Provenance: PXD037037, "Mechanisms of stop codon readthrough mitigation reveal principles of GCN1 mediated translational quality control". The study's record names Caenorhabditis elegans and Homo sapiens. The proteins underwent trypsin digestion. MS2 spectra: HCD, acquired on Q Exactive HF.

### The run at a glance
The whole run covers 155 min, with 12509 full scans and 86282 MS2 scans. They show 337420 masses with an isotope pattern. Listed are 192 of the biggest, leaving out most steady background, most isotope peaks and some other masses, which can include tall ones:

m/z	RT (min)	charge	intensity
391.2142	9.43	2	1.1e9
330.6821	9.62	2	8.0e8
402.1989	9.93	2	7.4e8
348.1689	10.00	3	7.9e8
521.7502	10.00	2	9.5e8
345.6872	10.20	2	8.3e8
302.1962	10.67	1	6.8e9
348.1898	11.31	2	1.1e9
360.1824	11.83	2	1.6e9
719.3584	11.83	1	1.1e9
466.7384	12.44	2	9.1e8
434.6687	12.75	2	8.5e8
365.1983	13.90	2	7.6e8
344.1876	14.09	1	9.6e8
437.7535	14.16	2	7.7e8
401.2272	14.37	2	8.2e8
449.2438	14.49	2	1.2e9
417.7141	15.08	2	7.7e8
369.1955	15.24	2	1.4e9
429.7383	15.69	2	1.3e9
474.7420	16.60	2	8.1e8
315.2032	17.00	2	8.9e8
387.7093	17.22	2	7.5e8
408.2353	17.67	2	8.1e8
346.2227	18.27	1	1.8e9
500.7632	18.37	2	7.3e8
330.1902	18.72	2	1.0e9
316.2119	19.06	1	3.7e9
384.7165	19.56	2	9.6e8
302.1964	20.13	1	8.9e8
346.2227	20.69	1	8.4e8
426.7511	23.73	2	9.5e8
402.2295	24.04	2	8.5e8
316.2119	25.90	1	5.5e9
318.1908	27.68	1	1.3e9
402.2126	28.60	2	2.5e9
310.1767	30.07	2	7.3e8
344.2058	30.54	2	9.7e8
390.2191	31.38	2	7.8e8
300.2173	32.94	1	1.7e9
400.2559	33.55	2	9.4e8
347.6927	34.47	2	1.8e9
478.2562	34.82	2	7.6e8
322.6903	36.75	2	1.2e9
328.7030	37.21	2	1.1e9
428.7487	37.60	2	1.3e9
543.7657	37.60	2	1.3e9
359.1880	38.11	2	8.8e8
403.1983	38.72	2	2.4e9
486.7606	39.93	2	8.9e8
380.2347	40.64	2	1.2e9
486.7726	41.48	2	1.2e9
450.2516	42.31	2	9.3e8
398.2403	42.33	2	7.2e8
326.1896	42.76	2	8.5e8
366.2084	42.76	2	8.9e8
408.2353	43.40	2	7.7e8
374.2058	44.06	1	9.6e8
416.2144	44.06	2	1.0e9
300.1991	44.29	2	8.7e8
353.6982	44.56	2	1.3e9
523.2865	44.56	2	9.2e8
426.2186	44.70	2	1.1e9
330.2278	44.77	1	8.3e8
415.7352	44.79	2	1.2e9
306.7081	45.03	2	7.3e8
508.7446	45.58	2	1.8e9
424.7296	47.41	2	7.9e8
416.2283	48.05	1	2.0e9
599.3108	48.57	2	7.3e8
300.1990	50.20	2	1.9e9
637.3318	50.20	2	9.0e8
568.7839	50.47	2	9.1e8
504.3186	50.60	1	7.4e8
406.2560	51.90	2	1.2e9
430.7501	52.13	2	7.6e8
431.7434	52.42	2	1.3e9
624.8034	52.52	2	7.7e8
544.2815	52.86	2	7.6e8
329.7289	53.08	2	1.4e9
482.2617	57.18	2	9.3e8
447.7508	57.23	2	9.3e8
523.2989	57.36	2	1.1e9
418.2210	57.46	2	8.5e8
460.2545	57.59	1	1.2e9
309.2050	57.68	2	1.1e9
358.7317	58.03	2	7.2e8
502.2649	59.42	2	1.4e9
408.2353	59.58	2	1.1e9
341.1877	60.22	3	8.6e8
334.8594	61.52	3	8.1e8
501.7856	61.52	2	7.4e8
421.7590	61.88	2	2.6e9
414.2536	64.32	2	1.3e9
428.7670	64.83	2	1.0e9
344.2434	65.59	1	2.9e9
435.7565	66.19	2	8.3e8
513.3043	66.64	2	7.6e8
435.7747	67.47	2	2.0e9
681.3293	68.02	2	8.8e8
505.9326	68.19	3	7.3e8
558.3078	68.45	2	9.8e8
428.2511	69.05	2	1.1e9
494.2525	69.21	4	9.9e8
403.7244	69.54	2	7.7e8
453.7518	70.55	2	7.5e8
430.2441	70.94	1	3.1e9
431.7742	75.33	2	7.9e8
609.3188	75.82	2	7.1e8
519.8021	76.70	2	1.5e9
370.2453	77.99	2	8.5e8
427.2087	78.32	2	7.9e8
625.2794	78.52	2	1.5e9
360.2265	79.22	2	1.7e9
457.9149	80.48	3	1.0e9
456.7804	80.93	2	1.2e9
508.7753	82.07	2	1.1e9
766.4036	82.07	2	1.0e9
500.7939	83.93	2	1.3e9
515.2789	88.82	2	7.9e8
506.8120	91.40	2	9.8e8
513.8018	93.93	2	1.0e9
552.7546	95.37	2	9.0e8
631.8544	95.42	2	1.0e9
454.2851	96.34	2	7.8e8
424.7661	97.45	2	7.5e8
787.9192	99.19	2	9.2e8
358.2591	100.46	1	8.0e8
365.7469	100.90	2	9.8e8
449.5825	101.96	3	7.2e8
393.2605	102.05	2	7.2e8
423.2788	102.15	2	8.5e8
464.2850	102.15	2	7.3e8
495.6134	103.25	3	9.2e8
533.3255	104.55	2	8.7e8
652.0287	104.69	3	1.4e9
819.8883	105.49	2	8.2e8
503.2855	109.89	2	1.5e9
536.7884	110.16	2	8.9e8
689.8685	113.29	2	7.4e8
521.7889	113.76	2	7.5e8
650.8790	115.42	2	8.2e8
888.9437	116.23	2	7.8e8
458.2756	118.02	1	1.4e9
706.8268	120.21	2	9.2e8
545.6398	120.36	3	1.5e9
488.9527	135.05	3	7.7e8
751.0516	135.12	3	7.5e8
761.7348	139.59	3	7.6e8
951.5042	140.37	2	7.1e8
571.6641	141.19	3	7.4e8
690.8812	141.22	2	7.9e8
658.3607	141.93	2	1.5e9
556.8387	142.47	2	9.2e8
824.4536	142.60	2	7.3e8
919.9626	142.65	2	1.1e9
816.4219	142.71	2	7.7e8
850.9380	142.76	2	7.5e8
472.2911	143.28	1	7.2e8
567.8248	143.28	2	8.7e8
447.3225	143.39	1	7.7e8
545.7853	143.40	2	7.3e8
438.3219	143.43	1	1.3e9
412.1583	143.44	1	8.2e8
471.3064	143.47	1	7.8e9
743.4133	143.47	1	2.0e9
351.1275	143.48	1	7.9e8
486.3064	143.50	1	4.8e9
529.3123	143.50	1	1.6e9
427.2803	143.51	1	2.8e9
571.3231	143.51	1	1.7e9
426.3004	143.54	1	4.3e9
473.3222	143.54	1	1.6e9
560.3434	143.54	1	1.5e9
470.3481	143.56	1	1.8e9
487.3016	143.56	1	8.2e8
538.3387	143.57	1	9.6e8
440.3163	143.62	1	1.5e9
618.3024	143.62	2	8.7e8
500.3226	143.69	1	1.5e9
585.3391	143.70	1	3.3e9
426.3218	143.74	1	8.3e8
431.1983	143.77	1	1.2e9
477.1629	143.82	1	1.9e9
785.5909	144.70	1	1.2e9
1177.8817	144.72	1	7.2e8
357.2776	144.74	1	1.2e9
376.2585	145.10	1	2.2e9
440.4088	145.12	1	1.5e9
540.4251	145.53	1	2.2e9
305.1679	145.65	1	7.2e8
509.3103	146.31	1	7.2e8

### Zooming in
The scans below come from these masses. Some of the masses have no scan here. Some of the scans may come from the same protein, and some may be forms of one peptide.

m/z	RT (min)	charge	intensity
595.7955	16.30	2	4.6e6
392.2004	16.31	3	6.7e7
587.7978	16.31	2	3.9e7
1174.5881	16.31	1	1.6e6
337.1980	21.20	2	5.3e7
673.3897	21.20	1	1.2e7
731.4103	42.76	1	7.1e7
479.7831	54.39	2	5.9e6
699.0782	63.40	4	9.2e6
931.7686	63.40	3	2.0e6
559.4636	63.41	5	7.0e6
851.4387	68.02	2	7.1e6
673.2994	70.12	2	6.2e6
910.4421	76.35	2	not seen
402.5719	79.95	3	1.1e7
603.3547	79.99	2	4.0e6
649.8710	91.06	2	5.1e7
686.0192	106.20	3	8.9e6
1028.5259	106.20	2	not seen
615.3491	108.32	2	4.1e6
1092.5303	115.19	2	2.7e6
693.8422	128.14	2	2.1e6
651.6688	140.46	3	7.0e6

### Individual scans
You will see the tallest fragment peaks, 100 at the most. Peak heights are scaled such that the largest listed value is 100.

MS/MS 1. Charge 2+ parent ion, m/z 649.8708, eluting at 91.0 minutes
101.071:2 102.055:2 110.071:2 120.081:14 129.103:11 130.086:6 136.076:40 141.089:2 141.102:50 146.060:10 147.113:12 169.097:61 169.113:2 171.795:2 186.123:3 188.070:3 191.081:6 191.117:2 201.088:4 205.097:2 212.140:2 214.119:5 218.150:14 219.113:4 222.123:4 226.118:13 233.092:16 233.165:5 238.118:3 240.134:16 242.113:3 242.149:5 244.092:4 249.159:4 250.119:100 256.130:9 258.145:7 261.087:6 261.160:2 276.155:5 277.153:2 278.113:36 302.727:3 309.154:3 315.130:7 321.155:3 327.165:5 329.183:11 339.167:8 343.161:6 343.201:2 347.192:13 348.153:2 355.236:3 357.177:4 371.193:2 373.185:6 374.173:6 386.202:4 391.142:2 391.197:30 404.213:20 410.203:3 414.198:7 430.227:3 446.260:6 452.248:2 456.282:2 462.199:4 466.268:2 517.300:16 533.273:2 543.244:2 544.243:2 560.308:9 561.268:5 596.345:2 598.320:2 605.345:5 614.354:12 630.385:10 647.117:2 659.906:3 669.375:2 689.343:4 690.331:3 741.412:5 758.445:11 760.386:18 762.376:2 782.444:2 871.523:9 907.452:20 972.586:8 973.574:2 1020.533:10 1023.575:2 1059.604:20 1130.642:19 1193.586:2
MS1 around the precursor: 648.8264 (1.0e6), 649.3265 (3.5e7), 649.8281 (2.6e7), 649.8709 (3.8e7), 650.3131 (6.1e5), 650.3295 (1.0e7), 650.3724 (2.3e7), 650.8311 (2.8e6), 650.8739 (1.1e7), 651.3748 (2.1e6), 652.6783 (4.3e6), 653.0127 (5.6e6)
Suggested sequence: APASTIQILGAEK
How sure: 99%
Source protein: Nop domain-containing protein (nol-58, O45012)
Fragment assignments: 101.071 is Q immonium, 102.055 is E immonium, 129.103 is y(1)-H2O+, 130.086 is y(1)-NH3+, 141.102 is a(2)+, 147.113 is y(1)+, 169.097 is b(2)+, 212.140 is a(3)+, 222.123 is b(3)-H2O+, 238.118 is internal PAS-H2O, 240.134 is b(3)+, 242.149 is internal LGA, 256.130 is internal PAS, 258.145 is y(2)-H2O+, 276.155 is y(2)+, 309.154 is b(4)-H2O+, 327.165 is b(4)+, 329.183 is y(3)-H2O+, 347.192 is y(3)+, 355.236 is internal IQI, 357.177 is internal PAST, 371.193 is internal LGAE, 386.202 is y(4)-H2O+, 404.213 is y(4)+, 410.203 is b(5)-H2O+, 430.227 is internal STIQ, 456.282 is internal TIQI, 517.300 is y(5)+, 598.320 is internal PASTIQ, 605.345 is y(12)-H2O++, 614.354 is y(12)++, 630.385 is y(6)+, 741.412 is y(7)-NH3+, 758.445 is y(7)+, 782.444 is b(8)+, 871.523 is y(8)+, 1023.575 is b(11)+, 1059.604 is y(10)+, 1130.642 is y(11)+

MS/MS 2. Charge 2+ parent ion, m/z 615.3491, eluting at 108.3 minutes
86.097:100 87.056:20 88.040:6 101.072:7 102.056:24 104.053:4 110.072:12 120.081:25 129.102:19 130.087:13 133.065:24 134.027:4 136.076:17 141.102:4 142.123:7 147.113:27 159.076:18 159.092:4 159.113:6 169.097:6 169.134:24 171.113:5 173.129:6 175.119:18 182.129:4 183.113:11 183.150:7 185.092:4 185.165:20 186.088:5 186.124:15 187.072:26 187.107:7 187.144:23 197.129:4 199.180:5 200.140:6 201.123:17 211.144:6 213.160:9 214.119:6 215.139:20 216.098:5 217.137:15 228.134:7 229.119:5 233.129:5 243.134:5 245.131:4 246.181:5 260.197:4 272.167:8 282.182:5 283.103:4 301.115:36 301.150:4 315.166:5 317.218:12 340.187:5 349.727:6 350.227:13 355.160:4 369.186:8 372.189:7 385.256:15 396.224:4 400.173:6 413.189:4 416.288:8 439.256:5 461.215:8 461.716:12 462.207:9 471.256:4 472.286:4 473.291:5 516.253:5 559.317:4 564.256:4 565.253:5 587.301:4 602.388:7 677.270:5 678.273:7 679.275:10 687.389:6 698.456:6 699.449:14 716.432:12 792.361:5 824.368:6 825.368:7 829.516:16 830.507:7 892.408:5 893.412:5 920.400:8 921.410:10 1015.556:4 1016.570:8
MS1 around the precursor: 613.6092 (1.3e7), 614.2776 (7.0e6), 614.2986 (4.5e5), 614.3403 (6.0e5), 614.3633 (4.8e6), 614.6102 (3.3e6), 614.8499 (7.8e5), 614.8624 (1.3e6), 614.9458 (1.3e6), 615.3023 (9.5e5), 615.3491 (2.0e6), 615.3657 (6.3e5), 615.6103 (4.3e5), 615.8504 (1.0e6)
Suggested sequence: DANVLNSVVAVK at M+1
How sure: 99%
Source protein: UBX domain-containing protein 2 (ubxn-2, Q9N2W5)
Fragment assignments: 86.097 is L/I immonium, 87.056 is N immonium, 88.040 is a(1)+, 129.102 is y(1)-H2O+, 130.087 is y(1)-NH3+, 147.113 is y(1)+, 159.076 is a(2)+, 187.072 is b(2)+, 246.181 is y(2)+, 283.103 is b(3)-H2O+, 301.115 is b(3)+, 301.150 is internal NSV, 315.166 is internal LNS, 317.218 is y(3)+, 416.288 is y(4)+, 602.388 is y(6)+, 716.432 is y(7)+, 829.516 is y(8)+

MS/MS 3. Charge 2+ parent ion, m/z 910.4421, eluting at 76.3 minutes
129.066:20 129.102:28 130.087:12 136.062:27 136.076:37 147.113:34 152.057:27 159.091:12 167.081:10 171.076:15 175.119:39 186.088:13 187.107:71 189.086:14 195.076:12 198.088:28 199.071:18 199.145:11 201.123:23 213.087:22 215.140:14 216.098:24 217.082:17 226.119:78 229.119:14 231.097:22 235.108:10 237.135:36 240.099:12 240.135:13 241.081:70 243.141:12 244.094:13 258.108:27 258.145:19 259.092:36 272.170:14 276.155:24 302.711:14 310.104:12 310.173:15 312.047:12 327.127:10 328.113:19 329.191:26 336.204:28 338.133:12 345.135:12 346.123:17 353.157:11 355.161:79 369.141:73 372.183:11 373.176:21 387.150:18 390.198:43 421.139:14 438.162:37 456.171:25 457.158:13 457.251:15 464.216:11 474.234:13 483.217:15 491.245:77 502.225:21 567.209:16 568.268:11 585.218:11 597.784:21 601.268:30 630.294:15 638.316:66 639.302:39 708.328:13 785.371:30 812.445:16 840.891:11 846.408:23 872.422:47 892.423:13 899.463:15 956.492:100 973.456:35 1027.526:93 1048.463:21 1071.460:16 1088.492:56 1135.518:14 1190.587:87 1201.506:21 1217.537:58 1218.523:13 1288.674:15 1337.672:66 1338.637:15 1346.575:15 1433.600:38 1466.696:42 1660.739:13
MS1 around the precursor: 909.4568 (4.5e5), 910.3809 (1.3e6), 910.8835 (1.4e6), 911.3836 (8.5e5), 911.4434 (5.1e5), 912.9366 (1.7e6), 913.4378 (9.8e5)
Suggested sequence: GAPQEFYAGSGQAVQGPR
How sure: 99%
Source protein: UBX domain-containing protein 2 (ubxn-2, Q9N2W5)
Fragment assignments: 129.066 is b(2)+, 136.076 is Y immonium, 175.119 is y(1)+, 198.088 is internal AGS-H2O, 216.098 is internal AGS, 226.119 is b(3)+, 272.170 is y(2)+, 329.191 is y(3)+, 355.161 is internal PQE, 457.251 is y(4)+, 483.217 is b(5)+, 502.225 is internal PQEF, 630.294 is b(6)+, 812.445 is y(8)+, 846.408 is y(16)++, 899.463 is y(9)+, 956.492 is y(10)+, 1027.526 is y(11)+, 1190.587 is y(12)+, 1337.672 is y(13)+, 1466.696 is y(14)+

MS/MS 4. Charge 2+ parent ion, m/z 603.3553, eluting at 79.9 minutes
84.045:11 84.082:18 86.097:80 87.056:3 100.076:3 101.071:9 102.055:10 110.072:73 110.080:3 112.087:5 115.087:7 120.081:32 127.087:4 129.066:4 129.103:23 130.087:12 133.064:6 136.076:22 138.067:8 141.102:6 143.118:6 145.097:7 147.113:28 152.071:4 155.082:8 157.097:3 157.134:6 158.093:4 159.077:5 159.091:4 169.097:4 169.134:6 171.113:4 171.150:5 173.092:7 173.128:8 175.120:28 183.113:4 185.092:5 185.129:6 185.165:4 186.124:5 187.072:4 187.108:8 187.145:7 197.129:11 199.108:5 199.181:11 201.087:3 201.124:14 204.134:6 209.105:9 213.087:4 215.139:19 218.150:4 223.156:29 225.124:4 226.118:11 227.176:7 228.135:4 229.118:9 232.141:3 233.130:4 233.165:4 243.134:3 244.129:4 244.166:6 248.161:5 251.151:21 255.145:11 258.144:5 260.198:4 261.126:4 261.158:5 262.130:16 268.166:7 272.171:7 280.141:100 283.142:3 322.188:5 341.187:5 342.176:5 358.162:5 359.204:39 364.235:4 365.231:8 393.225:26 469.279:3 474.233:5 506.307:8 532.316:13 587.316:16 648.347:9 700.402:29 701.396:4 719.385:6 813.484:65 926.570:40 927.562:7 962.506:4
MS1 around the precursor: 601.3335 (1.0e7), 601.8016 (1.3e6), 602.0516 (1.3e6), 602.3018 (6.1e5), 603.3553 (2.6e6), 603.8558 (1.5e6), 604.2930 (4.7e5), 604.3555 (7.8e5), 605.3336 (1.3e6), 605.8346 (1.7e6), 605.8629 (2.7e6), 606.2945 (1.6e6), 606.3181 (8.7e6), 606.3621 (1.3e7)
Suggested sequence: AAHILIIDSPR
How sure: 99%
Source protein: Carboxypeptidase (ctsa-2, Q94269)
Fragment assignments: 86.097 is L/I immonium, 110.072 is H immonium, 112.087 is R-NH3 immonium, 115.087 is a(2)+, 157.097 is internal SP-CO, 158.093 is y(1)-NH3+, 175.120 is y(1)+, 185.092 is internal SP, 199.181 is internal IL-CO, 201.124 is internal ID-CO, 209.105 is internal AH, 223.156 is internal HI-CO, 227.176 is internal IL, 229.118 is internal ID, 251.151 is internal HI, 255.145 is y(2)-NH3+, 262.130 is b(3)-H2O+, 272.171 is y(2)+, 280.141 is b(3)+, 322.188 is internal AHI, 342.176 is y(3)-NH3+, 359.204 is y(3)+, 364.235 is internal HIL, 365.231 is a(4)+, 393.225 is b(4)+, 474.233 is y(4)+, 506.307 is b(5)+, 532.316 is y(9)++, 587.316 is y(5)+, 700.402 is y(6)+, 813.484 is y(7)+, 926.570 is y(8)+

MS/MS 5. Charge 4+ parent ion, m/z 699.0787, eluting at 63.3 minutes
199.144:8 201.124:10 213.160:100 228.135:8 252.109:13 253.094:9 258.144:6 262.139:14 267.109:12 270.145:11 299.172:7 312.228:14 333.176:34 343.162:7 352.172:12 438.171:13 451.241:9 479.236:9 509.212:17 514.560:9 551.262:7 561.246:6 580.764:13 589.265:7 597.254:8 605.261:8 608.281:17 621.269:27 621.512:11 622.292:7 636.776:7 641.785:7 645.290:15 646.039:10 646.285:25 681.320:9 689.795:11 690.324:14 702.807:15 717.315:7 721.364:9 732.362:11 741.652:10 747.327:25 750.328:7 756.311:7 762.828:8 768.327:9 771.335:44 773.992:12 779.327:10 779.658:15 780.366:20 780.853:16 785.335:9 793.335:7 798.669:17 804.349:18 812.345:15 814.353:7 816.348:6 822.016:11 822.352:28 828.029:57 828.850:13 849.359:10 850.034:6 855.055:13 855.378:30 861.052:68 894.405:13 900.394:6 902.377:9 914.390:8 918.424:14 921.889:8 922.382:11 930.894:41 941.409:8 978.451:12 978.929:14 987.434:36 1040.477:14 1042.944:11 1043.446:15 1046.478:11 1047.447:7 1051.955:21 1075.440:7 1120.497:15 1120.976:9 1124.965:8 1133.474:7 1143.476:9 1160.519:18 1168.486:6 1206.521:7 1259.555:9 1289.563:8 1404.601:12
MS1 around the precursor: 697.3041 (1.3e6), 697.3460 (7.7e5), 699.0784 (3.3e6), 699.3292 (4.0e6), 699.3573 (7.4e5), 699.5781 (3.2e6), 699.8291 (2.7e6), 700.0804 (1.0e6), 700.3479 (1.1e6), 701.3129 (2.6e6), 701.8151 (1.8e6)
Suggested sequence: LVVAGNHELGFDHDENQGERQDADK
How sure: 99%
Source protein: UPF0046 protein K07C11.7 (K07C11.7, Q21268)
Fragment assignments: 199.144 is internal VV, 213.160 is b(2)+, 228.135 is internal VAG, 252.109 is internal NH, 253.094 is internal DH, 262.139 is y(2)+, 267.109 is internal HE, 312.228 is b(3)+, 333.176 is y(3)+, 438.171 is internal GNHE, 514.560 is y(13)+++, 580.764 is y(10)++, 621.269 is y(22)++++, 636.776 is y(11)-NH3++, 645.290 is y(11)++, 646.039 is y(23)++++, 646.285 is y(23)++++ isotope, 702.807 is y(12)++, 732.362 is y(6)+, 747.327 is y(19)+++, 762.828 is y(13)-NH3++, 771.335 is y(13)++, 785.335 is y(20)+++, 804.349 is y(21)+++, 828.029 is y(22)+++, 828.850 is y(14)++, 861.052 is y(23)+++, 902.377 is y(15)++, 918.424 is y(8)+, 921.889 is y(16)-H2O++, 922.382 is y(16)-NH3++, 930.894 is y(16)++, 978.929 is y(17)-NH3++, 987.434 is y(17)++, 1042.944 is y(18)-H2O++, 1043.446 is y(18)-NH3++, 1046.478 is y(9)+, 1051.955 is y(18)++, 1120.497 is y(19)++, 1160.519 is y(10)+, 1168.486 is y(20)-H2O++, 1289.563 is y(11)+, 1404.601 is y(12)+

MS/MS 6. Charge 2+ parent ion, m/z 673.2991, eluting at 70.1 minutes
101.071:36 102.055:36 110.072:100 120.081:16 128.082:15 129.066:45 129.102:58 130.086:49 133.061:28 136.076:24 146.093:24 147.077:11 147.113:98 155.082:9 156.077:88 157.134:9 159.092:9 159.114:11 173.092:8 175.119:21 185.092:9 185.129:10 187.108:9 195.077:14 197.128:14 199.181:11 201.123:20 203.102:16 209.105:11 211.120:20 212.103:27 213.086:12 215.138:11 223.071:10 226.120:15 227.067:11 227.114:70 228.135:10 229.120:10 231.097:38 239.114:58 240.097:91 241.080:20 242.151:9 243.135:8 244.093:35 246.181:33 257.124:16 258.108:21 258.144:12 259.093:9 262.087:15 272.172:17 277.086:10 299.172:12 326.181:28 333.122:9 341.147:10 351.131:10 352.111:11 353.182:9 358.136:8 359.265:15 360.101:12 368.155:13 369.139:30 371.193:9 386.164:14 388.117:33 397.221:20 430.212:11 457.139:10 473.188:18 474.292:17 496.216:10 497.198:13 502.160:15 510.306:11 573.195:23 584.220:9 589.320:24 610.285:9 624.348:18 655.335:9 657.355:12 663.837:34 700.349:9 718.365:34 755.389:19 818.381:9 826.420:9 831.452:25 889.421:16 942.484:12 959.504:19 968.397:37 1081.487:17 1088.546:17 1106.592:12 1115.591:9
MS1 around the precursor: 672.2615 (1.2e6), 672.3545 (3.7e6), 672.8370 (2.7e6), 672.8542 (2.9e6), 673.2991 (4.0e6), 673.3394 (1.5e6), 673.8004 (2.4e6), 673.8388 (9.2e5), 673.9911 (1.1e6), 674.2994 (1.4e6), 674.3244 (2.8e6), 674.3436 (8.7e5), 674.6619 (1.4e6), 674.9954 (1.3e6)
Suggested sequence: EEM[Oxidation]NAMNLAVAH
How sure: 99%
Source protein: Nop domain-containing protein (nol-58, O45012)
Fragment assignments: 102.055 is a(1)+, 110.072 is H immonium, 156.077 is y(1)+, 209.105 is y(2)-H2O+, 227.114 is y(2)+, 231.097 is a(2)+, 241.080 is b(2)-H2O+, 242.151 is internal AVA, 259.093 is b(2)+, 299.172 is internal NLA, 326.181 is y(3)+, 333.122 is internal M[Oxidation]NA, 388.117 is b(3)-H2O+, 397.221 is y(4)+, 430.212 is internal AMNL, 502.160 is b(4)-H2O+, 510.306 is y(5)+, 573.195 is b(5)-H2O+, 624.348 is y(6)+, 755.389 is y(7)+, 826.420 is y(8)+

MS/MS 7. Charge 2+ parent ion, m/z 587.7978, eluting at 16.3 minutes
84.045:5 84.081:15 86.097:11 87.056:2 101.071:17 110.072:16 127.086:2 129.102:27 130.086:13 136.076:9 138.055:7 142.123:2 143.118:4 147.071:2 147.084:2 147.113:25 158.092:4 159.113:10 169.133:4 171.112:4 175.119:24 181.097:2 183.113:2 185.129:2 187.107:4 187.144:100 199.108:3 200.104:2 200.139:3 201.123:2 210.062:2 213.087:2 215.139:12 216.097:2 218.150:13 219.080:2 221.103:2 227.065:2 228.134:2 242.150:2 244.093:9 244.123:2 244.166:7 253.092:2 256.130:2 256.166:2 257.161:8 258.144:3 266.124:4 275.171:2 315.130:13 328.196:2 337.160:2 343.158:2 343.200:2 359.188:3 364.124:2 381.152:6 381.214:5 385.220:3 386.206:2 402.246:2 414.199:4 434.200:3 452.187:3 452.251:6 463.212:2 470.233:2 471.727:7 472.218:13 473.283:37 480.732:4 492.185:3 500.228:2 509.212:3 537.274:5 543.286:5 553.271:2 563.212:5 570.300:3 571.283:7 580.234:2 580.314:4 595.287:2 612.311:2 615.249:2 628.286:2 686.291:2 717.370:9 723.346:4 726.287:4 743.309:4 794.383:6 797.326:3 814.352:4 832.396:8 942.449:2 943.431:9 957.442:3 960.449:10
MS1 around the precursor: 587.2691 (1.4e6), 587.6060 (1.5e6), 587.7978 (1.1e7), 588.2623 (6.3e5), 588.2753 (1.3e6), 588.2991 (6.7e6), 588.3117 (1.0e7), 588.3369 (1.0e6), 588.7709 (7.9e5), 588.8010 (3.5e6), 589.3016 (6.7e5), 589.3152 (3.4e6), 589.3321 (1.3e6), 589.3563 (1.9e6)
Suggested sequence: TIQDHQAYAK
How sure: 99%
Source protein: Nop domain-containing protein (nol-58, O45012)
Fragment assignments: 84.045 is Q-NH3 immonium, 84.081 is K-NH3 immonium, 86.097 is L/I immonium, 101.071 is Q immonium, 110.072 is H immonium, 129.102 is y(1)-H2O+, 130.086 is y(1)-NH3+, 136.076 is Y immonium, 147.113 is y(1)+, 187.144 is a(2)+, 200.104 is internal QA, 200.139 is y(2)-H2O+, 201.123 is y(2)-NH3+, 215.139 is b(2)+, 216.097 is internal QD-CO, 218.150 is y(2)+, 242.150 is internal IQ, 244.093 is internal QD, 253.092 is internal DH, 266.124 is internal HQ, 337.160 is internal HQA, 343.200 is b(3)+, 359.188 is y(6)++, 381.152 is internal QDH, 381.214 is y(3)+, 452.187 is internal DHQA, 452.251 is y(4)+, 471.727 is y(8)-H2O++, 472.218 is y(8)-NH3++, 480.732 is y(8)++, 500.228 is internal HQAY, 509.212 is internal QDHQ, 537.274 is y(9)++, 580.314 is y(5)+, 595.287 is b(5)+, 717.370 is y(6)+, 723.346 is b(6)+, 794.383 is b(7)+, 832.396 is y(7)+, 942.449 is y(8)-H2O+, 943.431 is y(8)-NH3+, 957.442 is b(8)+, 960.449 is y(8)+

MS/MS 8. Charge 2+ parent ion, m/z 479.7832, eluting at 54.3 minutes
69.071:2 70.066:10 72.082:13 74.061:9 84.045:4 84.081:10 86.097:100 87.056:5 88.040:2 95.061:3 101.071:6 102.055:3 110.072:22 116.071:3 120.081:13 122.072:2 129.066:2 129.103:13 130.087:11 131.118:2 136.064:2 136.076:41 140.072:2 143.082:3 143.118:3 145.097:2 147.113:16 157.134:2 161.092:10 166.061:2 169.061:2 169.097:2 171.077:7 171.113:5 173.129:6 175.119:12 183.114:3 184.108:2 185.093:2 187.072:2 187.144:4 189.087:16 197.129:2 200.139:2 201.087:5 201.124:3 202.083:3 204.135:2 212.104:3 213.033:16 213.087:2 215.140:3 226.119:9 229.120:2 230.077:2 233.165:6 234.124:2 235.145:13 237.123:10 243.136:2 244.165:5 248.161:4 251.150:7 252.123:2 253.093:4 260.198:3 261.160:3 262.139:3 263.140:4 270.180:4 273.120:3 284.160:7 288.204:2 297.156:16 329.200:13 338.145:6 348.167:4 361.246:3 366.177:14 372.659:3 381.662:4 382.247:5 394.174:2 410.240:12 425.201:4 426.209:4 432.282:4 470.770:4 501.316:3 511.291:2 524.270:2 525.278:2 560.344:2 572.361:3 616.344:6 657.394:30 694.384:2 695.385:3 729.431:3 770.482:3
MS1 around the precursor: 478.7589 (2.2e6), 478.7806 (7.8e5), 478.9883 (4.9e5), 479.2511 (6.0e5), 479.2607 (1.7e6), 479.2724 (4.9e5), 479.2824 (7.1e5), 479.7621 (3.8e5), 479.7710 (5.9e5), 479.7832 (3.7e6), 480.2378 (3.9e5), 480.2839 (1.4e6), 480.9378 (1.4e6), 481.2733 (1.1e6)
Suggested sequence: TSIPQAITK
How sure: 99%
Source protein: Carboxypeptidase (ctsa-2, Q94269)
Fragment assignments: 70.066 is P immonium, 74.061 is a(1)+, 84.045 is Q-NH3 immonium, 84.081 is K-NH3 immonium, 86.097 is L/I immonium, 101.071 is Q immonium, 129.103 is y(1)-H2O+, 130.087 is y(1)-NH3+, 147.113 is y(1)+, 161.092 is a(2)+, 171.077 is b(2)-H2O+, 189.087 is b(2)+, 248.161 is y(2)+, 284.160 is b(3)-H2O+, 297.156 is internal PQA, 329.200 is y(6)++, 361.246 is y(3)+, 410.240 is internal IPQA, 432.282 is y(4)+, 511.291 is internal PQAIT, 560.344 is y(5)+, 657.394 is y(6)+, 694.384 is b(7)-NH3+, 770.482 is y(7)+

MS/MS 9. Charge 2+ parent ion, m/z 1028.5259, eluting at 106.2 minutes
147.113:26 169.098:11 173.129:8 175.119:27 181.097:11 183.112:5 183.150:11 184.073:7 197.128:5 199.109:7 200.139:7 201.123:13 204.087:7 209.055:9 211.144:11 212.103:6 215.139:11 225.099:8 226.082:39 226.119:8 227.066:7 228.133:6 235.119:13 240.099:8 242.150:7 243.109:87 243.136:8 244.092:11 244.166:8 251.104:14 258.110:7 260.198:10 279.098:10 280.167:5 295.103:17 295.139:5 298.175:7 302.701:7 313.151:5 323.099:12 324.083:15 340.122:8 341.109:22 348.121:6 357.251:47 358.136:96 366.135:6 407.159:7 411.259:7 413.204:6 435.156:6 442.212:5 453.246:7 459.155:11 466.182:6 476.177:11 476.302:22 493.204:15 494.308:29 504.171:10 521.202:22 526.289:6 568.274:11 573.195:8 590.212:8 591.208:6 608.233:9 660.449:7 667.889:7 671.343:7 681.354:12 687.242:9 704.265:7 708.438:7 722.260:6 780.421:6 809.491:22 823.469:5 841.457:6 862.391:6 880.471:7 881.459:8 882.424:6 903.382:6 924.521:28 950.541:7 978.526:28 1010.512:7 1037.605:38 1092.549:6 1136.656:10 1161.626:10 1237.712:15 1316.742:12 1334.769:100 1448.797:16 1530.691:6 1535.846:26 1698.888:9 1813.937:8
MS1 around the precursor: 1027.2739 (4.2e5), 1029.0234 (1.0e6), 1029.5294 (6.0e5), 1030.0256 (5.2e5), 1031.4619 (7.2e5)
Suggested sequence: NQDYSNPTVIDTTLHPLK
How sure: 99%
Source protein: Carboxypeptidase (ctsa-2, Q94269)
Fragment assignments: 147.113 is y(1)+, 173.129 is internal TV-CO, 181.097 is internal PT-H2O, 183.112 is internal TV-H2O, 183.150 is internal PL-CO, 197.128 is internal TL-H2O, 199.109 is internal PT, 201.123 is internal TV, 211.144 is internal PL, 212.103 is internal NP, 215.139 is internal TL, 225.099 is b(2)-H2O+, 226.082 is b(2)-NH3+, 235.119 is internal HP, 243.109 is b(2)+, 244.092 is internal QD, 251.104 is internal YS, 260.198 is y(2)+, 279.098 is internal DY, 280.167 is internal PTV-H2O, 295.139 is internal NPT-H2O, 298.175 is internal PTV, 313.151 is internal NPT, 340.122 is b(3)-H2O+, 341.109 is b(3)-NH3+, 357.251 is y(3)+, 358.136 is b(3)+, 407.159 is internal QDY, 411.259 is internal PTVI, 453.246 is internal TTLH, 476.302 is y(4)-H2O+, 493.204 is a(4)+, 494.308 is y(4)+, 504.171 is b(4)-NH3+, 521.202 is b(4)+, 526.289 is internal PTVID, 590.212 is b(5)-H2O+, 591.208 is b(5)-NH3+, 608.233 is b(5)+, 667.889 is y(12)++, 704.265 is b(6)-H2O+, 708.438 is y(6)+, 809.491 is y(7)+, 841.457 is y(15)-NH3++, 924.521 is y(8)+, 1037.605 is y(9)+, 1136.656 is y(10)+, 1237.712 is y(11)+, 1316.742 is y(12)-H2O+, 1334.769 is y(12)+, 1448.797 is y(13)+, 1535.846 is y(14)+, 1698.888 is y(15)+, 1813.937 is y(16)+

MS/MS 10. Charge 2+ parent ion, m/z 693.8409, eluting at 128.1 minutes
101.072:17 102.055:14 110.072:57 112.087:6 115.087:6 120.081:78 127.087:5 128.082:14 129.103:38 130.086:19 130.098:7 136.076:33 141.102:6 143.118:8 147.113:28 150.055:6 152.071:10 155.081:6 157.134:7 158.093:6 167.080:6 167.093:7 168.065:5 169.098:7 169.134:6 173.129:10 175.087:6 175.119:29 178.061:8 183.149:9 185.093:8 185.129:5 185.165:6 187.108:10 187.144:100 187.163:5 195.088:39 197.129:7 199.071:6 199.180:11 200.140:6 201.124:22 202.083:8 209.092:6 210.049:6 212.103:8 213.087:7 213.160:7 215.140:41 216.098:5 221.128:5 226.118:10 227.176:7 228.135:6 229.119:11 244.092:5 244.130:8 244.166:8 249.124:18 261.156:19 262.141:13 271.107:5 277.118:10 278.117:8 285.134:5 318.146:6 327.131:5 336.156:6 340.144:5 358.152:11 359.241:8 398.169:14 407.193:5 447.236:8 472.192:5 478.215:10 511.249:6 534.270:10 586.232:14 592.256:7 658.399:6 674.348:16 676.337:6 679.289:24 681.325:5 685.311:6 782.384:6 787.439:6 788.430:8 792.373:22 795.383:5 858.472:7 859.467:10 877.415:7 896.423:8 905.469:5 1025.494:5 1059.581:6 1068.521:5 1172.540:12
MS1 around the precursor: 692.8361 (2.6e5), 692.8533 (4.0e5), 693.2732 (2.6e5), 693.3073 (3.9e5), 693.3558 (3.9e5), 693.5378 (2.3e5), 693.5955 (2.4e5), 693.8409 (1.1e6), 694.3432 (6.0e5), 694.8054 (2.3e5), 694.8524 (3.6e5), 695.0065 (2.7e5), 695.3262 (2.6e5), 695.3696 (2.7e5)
Suggested sequence: TLFENTFSWNK
How sure: 99%
Source protein: Carboxypeptidase (ctsa-2, Q94269)
Fragment assignments: 102.055 is E immonium, 120.081 is F immonium, 129.103 is y(1)-H2O+, 130.086 is y(1)-NH3+, 147.113 is y(1)+, 187.144 is a(2)+, 197.129 is b(2)-H2O+, 215.140 is b(2)+, 244.130 is y(2)-NH3+, 261.156 is y(2)+, 318.146 is internal TFS-H2O, 336.156 is internal TFS, 447.236 is y(3)+, 534.270 is y(4)+, 782.384 is y(6)+, 896.423 is y(7)+, 1172.540 is y(9)+

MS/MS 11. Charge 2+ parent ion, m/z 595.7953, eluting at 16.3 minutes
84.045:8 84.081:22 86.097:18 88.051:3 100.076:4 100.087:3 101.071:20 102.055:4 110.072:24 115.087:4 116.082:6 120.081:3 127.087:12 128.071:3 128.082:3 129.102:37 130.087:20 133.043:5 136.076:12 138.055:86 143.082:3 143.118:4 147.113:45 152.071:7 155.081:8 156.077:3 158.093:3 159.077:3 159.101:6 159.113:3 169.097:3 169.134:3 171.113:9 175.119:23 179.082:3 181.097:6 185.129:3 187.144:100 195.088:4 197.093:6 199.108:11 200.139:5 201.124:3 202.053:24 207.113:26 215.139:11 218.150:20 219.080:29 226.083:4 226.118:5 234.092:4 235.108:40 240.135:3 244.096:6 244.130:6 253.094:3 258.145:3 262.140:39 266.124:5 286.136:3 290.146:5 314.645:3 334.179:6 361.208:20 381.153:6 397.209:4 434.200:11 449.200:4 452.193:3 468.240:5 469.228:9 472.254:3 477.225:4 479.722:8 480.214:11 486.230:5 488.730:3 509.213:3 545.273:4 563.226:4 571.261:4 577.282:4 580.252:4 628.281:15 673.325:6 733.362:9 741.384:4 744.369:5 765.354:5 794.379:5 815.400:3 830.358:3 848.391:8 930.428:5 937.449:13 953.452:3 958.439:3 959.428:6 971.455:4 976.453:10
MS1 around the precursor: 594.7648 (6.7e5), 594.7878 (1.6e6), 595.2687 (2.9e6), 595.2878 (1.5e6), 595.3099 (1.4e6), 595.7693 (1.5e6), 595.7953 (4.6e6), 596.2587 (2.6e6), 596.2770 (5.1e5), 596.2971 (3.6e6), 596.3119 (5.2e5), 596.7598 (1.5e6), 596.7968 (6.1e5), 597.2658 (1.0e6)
Suggested sequence: unknown

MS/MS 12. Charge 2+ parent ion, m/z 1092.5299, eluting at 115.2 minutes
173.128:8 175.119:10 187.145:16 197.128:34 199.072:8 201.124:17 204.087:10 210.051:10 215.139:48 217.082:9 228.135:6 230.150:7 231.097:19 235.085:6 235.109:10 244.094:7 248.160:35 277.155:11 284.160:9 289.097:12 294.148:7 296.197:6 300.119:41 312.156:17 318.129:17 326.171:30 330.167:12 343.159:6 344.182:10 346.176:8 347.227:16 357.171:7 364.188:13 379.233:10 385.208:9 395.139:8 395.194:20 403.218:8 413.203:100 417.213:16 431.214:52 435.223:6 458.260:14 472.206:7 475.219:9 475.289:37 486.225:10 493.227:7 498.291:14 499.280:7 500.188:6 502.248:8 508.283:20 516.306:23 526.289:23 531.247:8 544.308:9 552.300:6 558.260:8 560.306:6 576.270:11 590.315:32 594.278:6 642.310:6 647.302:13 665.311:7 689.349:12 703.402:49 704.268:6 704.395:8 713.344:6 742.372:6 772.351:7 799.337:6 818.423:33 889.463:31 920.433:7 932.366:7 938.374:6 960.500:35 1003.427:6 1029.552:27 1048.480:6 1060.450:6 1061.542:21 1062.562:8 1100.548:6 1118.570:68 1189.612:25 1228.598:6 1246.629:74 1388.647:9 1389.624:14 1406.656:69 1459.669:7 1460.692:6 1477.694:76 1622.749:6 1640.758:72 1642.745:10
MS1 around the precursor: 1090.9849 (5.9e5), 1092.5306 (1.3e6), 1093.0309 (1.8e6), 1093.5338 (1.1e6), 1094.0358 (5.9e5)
Suggested sequence: LTESIYAC[Carbamidomethyl]GAGTAADLDQVTK
How sure: 99%
Source protein: Proteasome subunit beta (pbs-2, O62102)
Fragment assignments: 173.128 is internal SI-CO, 187.145 is a(2)+, 197.128 is b(2)-H2O+, 199.072 is internal ES-H2O, 201.124 is internal SI, 215.139 is b(2)+, 217.082 is internal ES, 228.135 is internal QV, 230.150 is y(2)-H2O+, 231.097 is internal TE, 235.109 is internal YA, 244.094 is internal DQ, 248.160 is y(2)+, 277.155 is internal IY, 289.097 is internal AC[Carbamidomethyl]G, 300.119 is internal TES-H2O, 312.156 is internal ESI-H2O, 318.129 is internal TES, 326.171 is b(3)-H2O+, 330.167 is internal ESI, 343.159 is internal DQV, 344.182 is b(3)+, 346.176 is internal SIY-H2O, 347.227 is y(3)+, 364.188 is internal SIY, 395.139 is internal YAC[Carbamidomethyl], 403.218 is a(4)+, 413.203 is b(4)-H2O+, 431.214 is b(4)+, 435.223 is internal SIYA, 458.260 is y(4)-NH3+, 472.206 is internal DLDQ, 475.289 is y(4)+, 493.227 is internal ESIY, 526.289 is b(5)-H2O+, 590.315 is y(5)+, 689.349 is b(6)-H2O+, 703.402 is y(6)+, 818.423 is y(7)+, 889.463 is y(8)+, 960.500 is y(9)+, 1048.480 is b(10)-H2O+, 1061.542 is y(10)+, 1100.548 is y(11)-H2O+, 1118.570 is y(11)+, 1189.612 is y(12)+, 1246.629 is y(13)+, 1388.647 is y(14)-H2O+, 1389.624 is y(14)-NH3+, 1406.656 is y(14)+, 1477.694 is y(15)+, 1622.749 is y(16)-H2O+, 1640.758 is y(16)+

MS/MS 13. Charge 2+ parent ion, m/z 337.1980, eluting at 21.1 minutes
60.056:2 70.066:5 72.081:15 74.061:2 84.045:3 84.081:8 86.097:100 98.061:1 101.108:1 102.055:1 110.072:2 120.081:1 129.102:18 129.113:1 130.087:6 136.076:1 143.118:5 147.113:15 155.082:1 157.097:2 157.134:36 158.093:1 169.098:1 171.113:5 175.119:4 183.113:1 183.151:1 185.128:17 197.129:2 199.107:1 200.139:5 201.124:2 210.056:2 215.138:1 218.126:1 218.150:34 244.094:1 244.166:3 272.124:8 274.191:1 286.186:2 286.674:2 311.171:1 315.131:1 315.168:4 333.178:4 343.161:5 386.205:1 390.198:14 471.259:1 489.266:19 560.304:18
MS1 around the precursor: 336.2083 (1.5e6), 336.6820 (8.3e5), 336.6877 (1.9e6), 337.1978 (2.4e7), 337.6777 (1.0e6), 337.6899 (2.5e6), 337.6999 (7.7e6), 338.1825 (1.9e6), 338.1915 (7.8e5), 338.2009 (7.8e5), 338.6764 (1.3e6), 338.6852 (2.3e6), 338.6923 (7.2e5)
Suggested sequence: LAVGDAK
How sure: 95%
Source protein: Nop domain-containing protein (nol-58, O45012)
Fragment assignments: 72.081 is V immonium, 84.081 is K-NH3 immonium, 86.097 is L/I immonium, 101.108 is K immonium, 129.102 is y(1)-H2O+, 130.087 is y(1)-NH3+, 143.118 is internal AV-CO, 147.113 is y(1)+, 157.097 is internal VG, 157.134 is a(2)+, 171.113 is internal AV, 185.128 is b(2)+, 200.139 is y(2)-H2O+, 201.124 is y(2)-NH3+, 218.150 is y(2)+, 244.094 is internal GDA, 272.124 is internal VGD, 315.168 is y(3)-H2O+, 333.178 is y(3)+, 343.161 is internal AVGD, 390.198 is y(4)+, 471.259 is y(5)-H2O+, 489.266 is y(5)+, 560.304 is y(6)+

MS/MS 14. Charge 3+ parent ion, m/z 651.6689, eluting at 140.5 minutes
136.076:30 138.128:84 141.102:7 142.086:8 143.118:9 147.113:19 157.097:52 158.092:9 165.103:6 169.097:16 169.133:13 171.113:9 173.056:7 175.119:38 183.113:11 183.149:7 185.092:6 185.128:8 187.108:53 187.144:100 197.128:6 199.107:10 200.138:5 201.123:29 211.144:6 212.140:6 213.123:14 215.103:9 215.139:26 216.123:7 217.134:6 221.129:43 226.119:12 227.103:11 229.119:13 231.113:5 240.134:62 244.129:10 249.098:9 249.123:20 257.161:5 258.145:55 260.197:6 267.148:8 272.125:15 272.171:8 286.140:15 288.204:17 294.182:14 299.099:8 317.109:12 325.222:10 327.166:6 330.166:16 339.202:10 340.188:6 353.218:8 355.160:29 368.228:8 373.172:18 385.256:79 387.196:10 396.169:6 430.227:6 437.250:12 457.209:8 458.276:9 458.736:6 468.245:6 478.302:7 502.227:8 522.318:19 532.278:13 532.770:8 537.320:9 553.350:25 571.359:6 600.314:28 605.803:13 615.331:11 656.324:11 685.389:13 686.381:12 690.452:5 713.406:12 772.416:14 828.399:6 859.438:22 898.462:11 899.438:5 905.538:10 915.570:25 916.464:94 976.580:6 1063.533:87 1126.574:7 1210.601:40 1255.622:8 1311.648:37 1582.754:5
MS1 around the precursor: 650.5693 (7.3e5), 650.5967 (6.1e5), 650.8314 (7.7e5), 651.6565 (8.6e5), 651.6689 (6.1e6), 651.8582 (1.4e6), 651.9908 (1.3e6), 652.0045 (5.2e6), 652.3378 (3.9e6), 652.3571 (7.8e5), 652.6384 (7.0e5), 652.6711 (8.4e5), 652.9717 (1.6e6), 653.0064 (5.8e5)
Suggested sequence: GVTIDGVTFFGSSYHPLR
How sure: 99%
Source protein: UPF0046 protein K07C11.7 (K07C11.7, Q21268)
Fragment assignments: 136.076 is Y immonium, 157.097 is b(2)+, 158.092 is y(1)-NH3+, 173.056 is internal DG, 175.119 is y(1)+, 183.113 is internal VT-H2O, 183.149 is internal PL-CO, 187.144 is internal TI-CO, 197.128 is internal TI-H2O, 201.123 is internal VT, 211.144 is internal PL, 215.139 is internal TI, 221.129 is internal TF-CO, 229.119 is internal ID, 231.113 is internal TF-H2O, 240.134 is b(3)-H2O+, 249.123 is internal TF, 258.145 is b(3)+, 272.125 is internal DGV, 286.140 is internal IDG, 288.204 is y(2)+, 330.166 is internal TID, 353.218 is b(4)-H2O+, 368.228 is y(3)-NH3+, 373.172 is internal DGVT, 385.256 is y(3)+, 430.227 is y(7)++, 458.736 is y(8)++, 468.245 is b(5)-H2O+, 522.318 is y(4)+, 605.803 is y(10)++, 656.324 is y(11)++, 772.416 is y(6)+, 859.438 is y(7)+, 898.462 is y(8)-H2O+, 899.438 is y(8)-NH3+, 916.464 is y(8)+, 1063.533 is y(9)+, 1210.601 is y(10)+, 1311.648 is y(11)+, 1582.754 is y(14)+

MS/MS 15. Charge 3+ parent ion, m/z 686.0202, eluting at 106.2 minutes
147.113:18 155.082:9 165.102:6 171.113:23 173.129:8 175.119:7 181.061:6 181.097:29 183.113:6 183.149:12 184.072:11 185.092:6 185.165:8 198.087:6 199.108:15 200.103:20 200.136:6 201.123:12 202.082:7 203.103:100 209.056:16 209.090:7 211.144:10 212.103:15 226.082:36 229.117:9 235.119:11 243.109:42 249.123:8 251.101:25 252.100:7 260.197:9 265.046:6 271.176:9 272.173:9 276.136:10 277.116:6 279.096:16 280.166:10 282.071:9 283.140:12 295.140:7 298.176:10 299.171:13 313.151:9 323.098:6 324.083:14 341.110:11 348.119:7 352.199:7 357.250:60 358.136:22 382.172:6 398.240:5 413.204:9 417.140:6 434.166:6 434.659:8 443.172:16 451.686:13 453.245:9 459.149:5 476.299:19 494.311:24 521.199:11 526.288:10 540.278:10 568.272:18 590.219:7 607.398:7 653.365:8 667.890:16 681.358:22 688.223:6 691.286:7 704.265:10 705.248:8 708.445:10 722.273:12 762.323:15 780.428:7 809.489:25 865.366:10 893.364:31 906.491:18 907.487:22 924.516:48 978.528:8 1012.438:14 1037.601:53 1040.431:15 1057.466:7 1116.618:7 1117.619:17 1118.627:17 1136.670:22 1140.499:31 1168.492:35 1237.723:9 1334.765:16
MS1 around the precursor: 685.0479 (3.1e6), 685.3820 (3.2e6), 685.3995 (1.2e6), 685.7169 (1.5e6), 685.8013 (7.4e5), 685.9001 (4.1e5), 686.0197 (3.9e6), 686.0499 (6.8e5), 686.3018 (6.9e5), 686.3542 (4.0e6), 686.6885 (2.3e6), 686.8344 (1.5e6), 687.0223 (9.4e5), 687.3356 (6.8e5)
The same neutral mass as scan 9, at another charge and at about the same time. Shared peaks include scan 9's y(6)+, y(7)+, y(8)+, y(9)+, y(10)+, y(11)+, y(12)+ and y(12)++.
Suggested sequence: NQDYSNPTVIDTTLHPLK
How sure: 99%
Source protein: Carboxypeptidase (ctsa-2, Q94269)
Fragment assignments: 147.113 is y(1)+, 226.082 is b(2)-NH3+, 243.109 is b(2)+, 260.197 is y(2)+, 280.166 is internal PTV-H2O, 295.140 is internal NPT-H2O, 298.176 is internal PTV, 313.151 is internal NPT, 341.110 is b(3)-NH3+, 352.199 is internal TLH, 357.250 is y(3)+, 358.136 is b(3)+, 453.245 is internal TTLH, 476.299 is y(4)-H2O+, 494.311 is y(4)+, 521.199 is b(4)+, 526.288 is internal PTVID, 590.219 is b(5)-H2O+, 607.398 is y(5)+, 667.890 is y(12)++, 704.265 is b(6)-H2O+, 705.248 is b(6)-NH3+, 708.445 is y(6)+, 722.273 is b(6)+, 809.489 is y(7)+, 924.516 is y(8)+, 1037.601 is y(9)+, 1136.670 is y(10)+, 1237.723 is y(11)+, 1334.765 is y(12)+
Looks chimeric with: GAAVVVASPNAPIPATDLHPR, 3+, precursor 685.05. Ions: 175.119 is y(1)+, 200.103 is b(3)+, 272.173 is y(2)+, 299.171 is b(4)+, 398.240 is b(5)+, 1116.618 is y(10)+

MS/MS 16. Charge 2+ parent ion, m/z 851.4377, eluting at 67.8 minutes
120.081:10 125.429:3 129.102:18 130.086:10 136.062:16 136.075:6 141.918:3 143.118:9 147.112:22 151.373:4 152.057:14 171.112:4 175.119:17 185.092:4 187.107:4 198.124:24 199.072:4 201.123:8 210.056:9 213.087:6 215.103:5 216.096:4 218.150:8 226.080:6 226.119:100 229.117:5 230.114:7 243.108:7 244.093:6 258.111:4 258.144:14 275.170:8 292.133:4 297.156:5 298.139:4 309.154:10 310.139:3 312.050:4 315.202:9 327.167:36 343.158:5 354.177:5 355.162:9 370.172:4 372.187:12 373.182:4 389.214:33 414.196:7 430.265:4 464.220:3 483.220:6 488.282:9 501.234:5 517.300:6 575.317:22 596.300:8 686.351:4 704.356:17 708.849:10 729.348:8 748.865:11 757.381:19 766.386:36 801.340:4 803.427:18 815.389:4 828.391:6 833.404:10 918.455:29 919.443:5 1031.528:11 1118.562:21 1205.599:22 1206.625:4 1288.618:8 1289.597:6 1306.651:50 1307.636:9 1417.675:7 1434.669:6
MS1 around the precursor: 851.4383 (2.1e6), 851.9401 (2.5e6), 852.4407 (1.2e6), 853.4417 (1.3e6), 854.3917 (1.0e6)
Suggested sequence: VAPQTSSIDVESVNQK
How sure: 99%
Source protein: FHA domain-containing protein (edc-4, A0A8S4QCB9)
Fragment assignments: 129.102 is y(1)-H2O+, 130.086 is y(1)-NH3+, 143.118 is a(2)+, 147.112 is y(1)+, 171.112 is b(2)+, 187.107 is internal SV, 198.124 is internal PQ-CO, 201.123 is internal SI, 215.103 is internal DV, 226.119 is internal PQ, 229.117 is internal ID, 230.114 is internal QT, 243.108 is internal NQ, 258.144 is y(2)-NH3+, 275.170 is y(2)+, 297.156 is internal APQ, 309.154 is internal PQT-H2O, 327.167 is internal PQT, 372.187 is y(3)-NH3+, 389.214 is y(3)+, 414.196 is internal PQTS, 488.282 is y(4)+, 575.317 is y(5)+, 686.351 is y(6)-H2O+, 704.356 is y(6)+, 708.849 is y(13)-H2O++, 757.381 is y(14)-H2O++, 766.386 is y(14)++, 803.427 is y(7)+, 918.455 is y(8)+, 1031.528 is y(9)+, 1118.562 is y(10)+, 1205.599 is y(11)+, 1288.618 is y(12)-H2O+, 1306.651 is y(12)+, 1417.675 is y(13)-NH3+

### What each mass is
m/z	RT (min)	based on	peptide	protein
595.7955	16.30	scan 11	not assigned	-
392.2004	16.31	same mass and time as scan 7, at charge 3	TIQDHQAYAK	nol-58
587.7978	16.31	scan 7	TIQDHQAYAK	nol-58
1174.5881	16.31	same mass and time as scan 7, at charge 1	TIQDHQAYAK	nol-58
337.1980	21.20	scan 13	LAVGDAK	nol-58
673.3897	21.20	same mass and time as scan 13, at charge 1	LAVGDAK	nol-58
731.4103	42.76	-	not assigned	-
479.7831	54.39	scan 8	TSIPQAITK	ctsa-2
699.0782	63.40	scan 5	LVVAGNHELGFDHDENQGERQDADK	K07C11.7
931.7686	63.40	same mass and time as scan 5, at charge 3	LVVAGNHELGFDHDENQGERQDADK	K07C11.7
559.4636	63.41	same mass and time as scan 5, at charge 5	LVVAGNHELGFDHDENQGERQDADK	K07C11.7
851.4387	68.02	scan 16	VAPQTSSIDVESVNQK	edc-4
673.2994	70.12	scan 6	EEM[Oxidation]NAMNLAVAH	nol-58
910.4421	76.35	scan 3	GAPQEFYAGSGQAVQGPR	ubxn-2
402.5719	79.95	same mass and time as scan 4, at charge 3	AAHILIIDSPR	ctsa-2
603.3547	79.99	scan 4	AAHILIIDSPR	ctsa-2
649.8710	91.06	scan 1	APASTIQILGAEK	nol-58
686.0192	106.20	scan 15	NQDYSNPTVIDTTLHPLK	ctsa-2
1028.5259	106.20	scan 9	NQDYSNPTVIDTTLHPLK	ctsa-2
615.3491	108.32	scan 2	DANVLNSVVAVK at M+1	ubxn-2
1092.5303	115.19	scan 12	LTESIYAC[Carbamidomethyl]GAGTAADLDQVTK	pbs-2
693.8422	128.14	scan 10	TLFENTFSWNK	ctsa-2
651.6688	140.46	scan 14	GVTIDGVTFFGSSYHPLR	K07C11.7

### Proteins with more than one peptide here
- Scans 1, 6, 7 and 13: 4 peptides of Nop domain-containing protein (nol-58, O45012). These scans cover residues 86-92, 131-142, 195-204 and 309-321 of its 487 residues.
- Scans 2 and 3: 2 peptides of UBX domain-containing protein 2 (ubxn-2, Q9N2W5). These scans cover residues 32-49 and 284-295 of its 301 residues.
- Scans 4, 8, 9, 10 and 15: 4 peptides of Carboxypeptidase (ctsa-2, Q94269). These scans cover residues 1047-1064, 1209-1219, 1753-1763 and 1972-1980 of its 2314 residues.
- Scans 5 and 14: 2 peptides of UPF0046 protein K07C11.7 (K07C11.7, Q21268). These scans cover residues 121-145 and 166-183 of its 290 residues.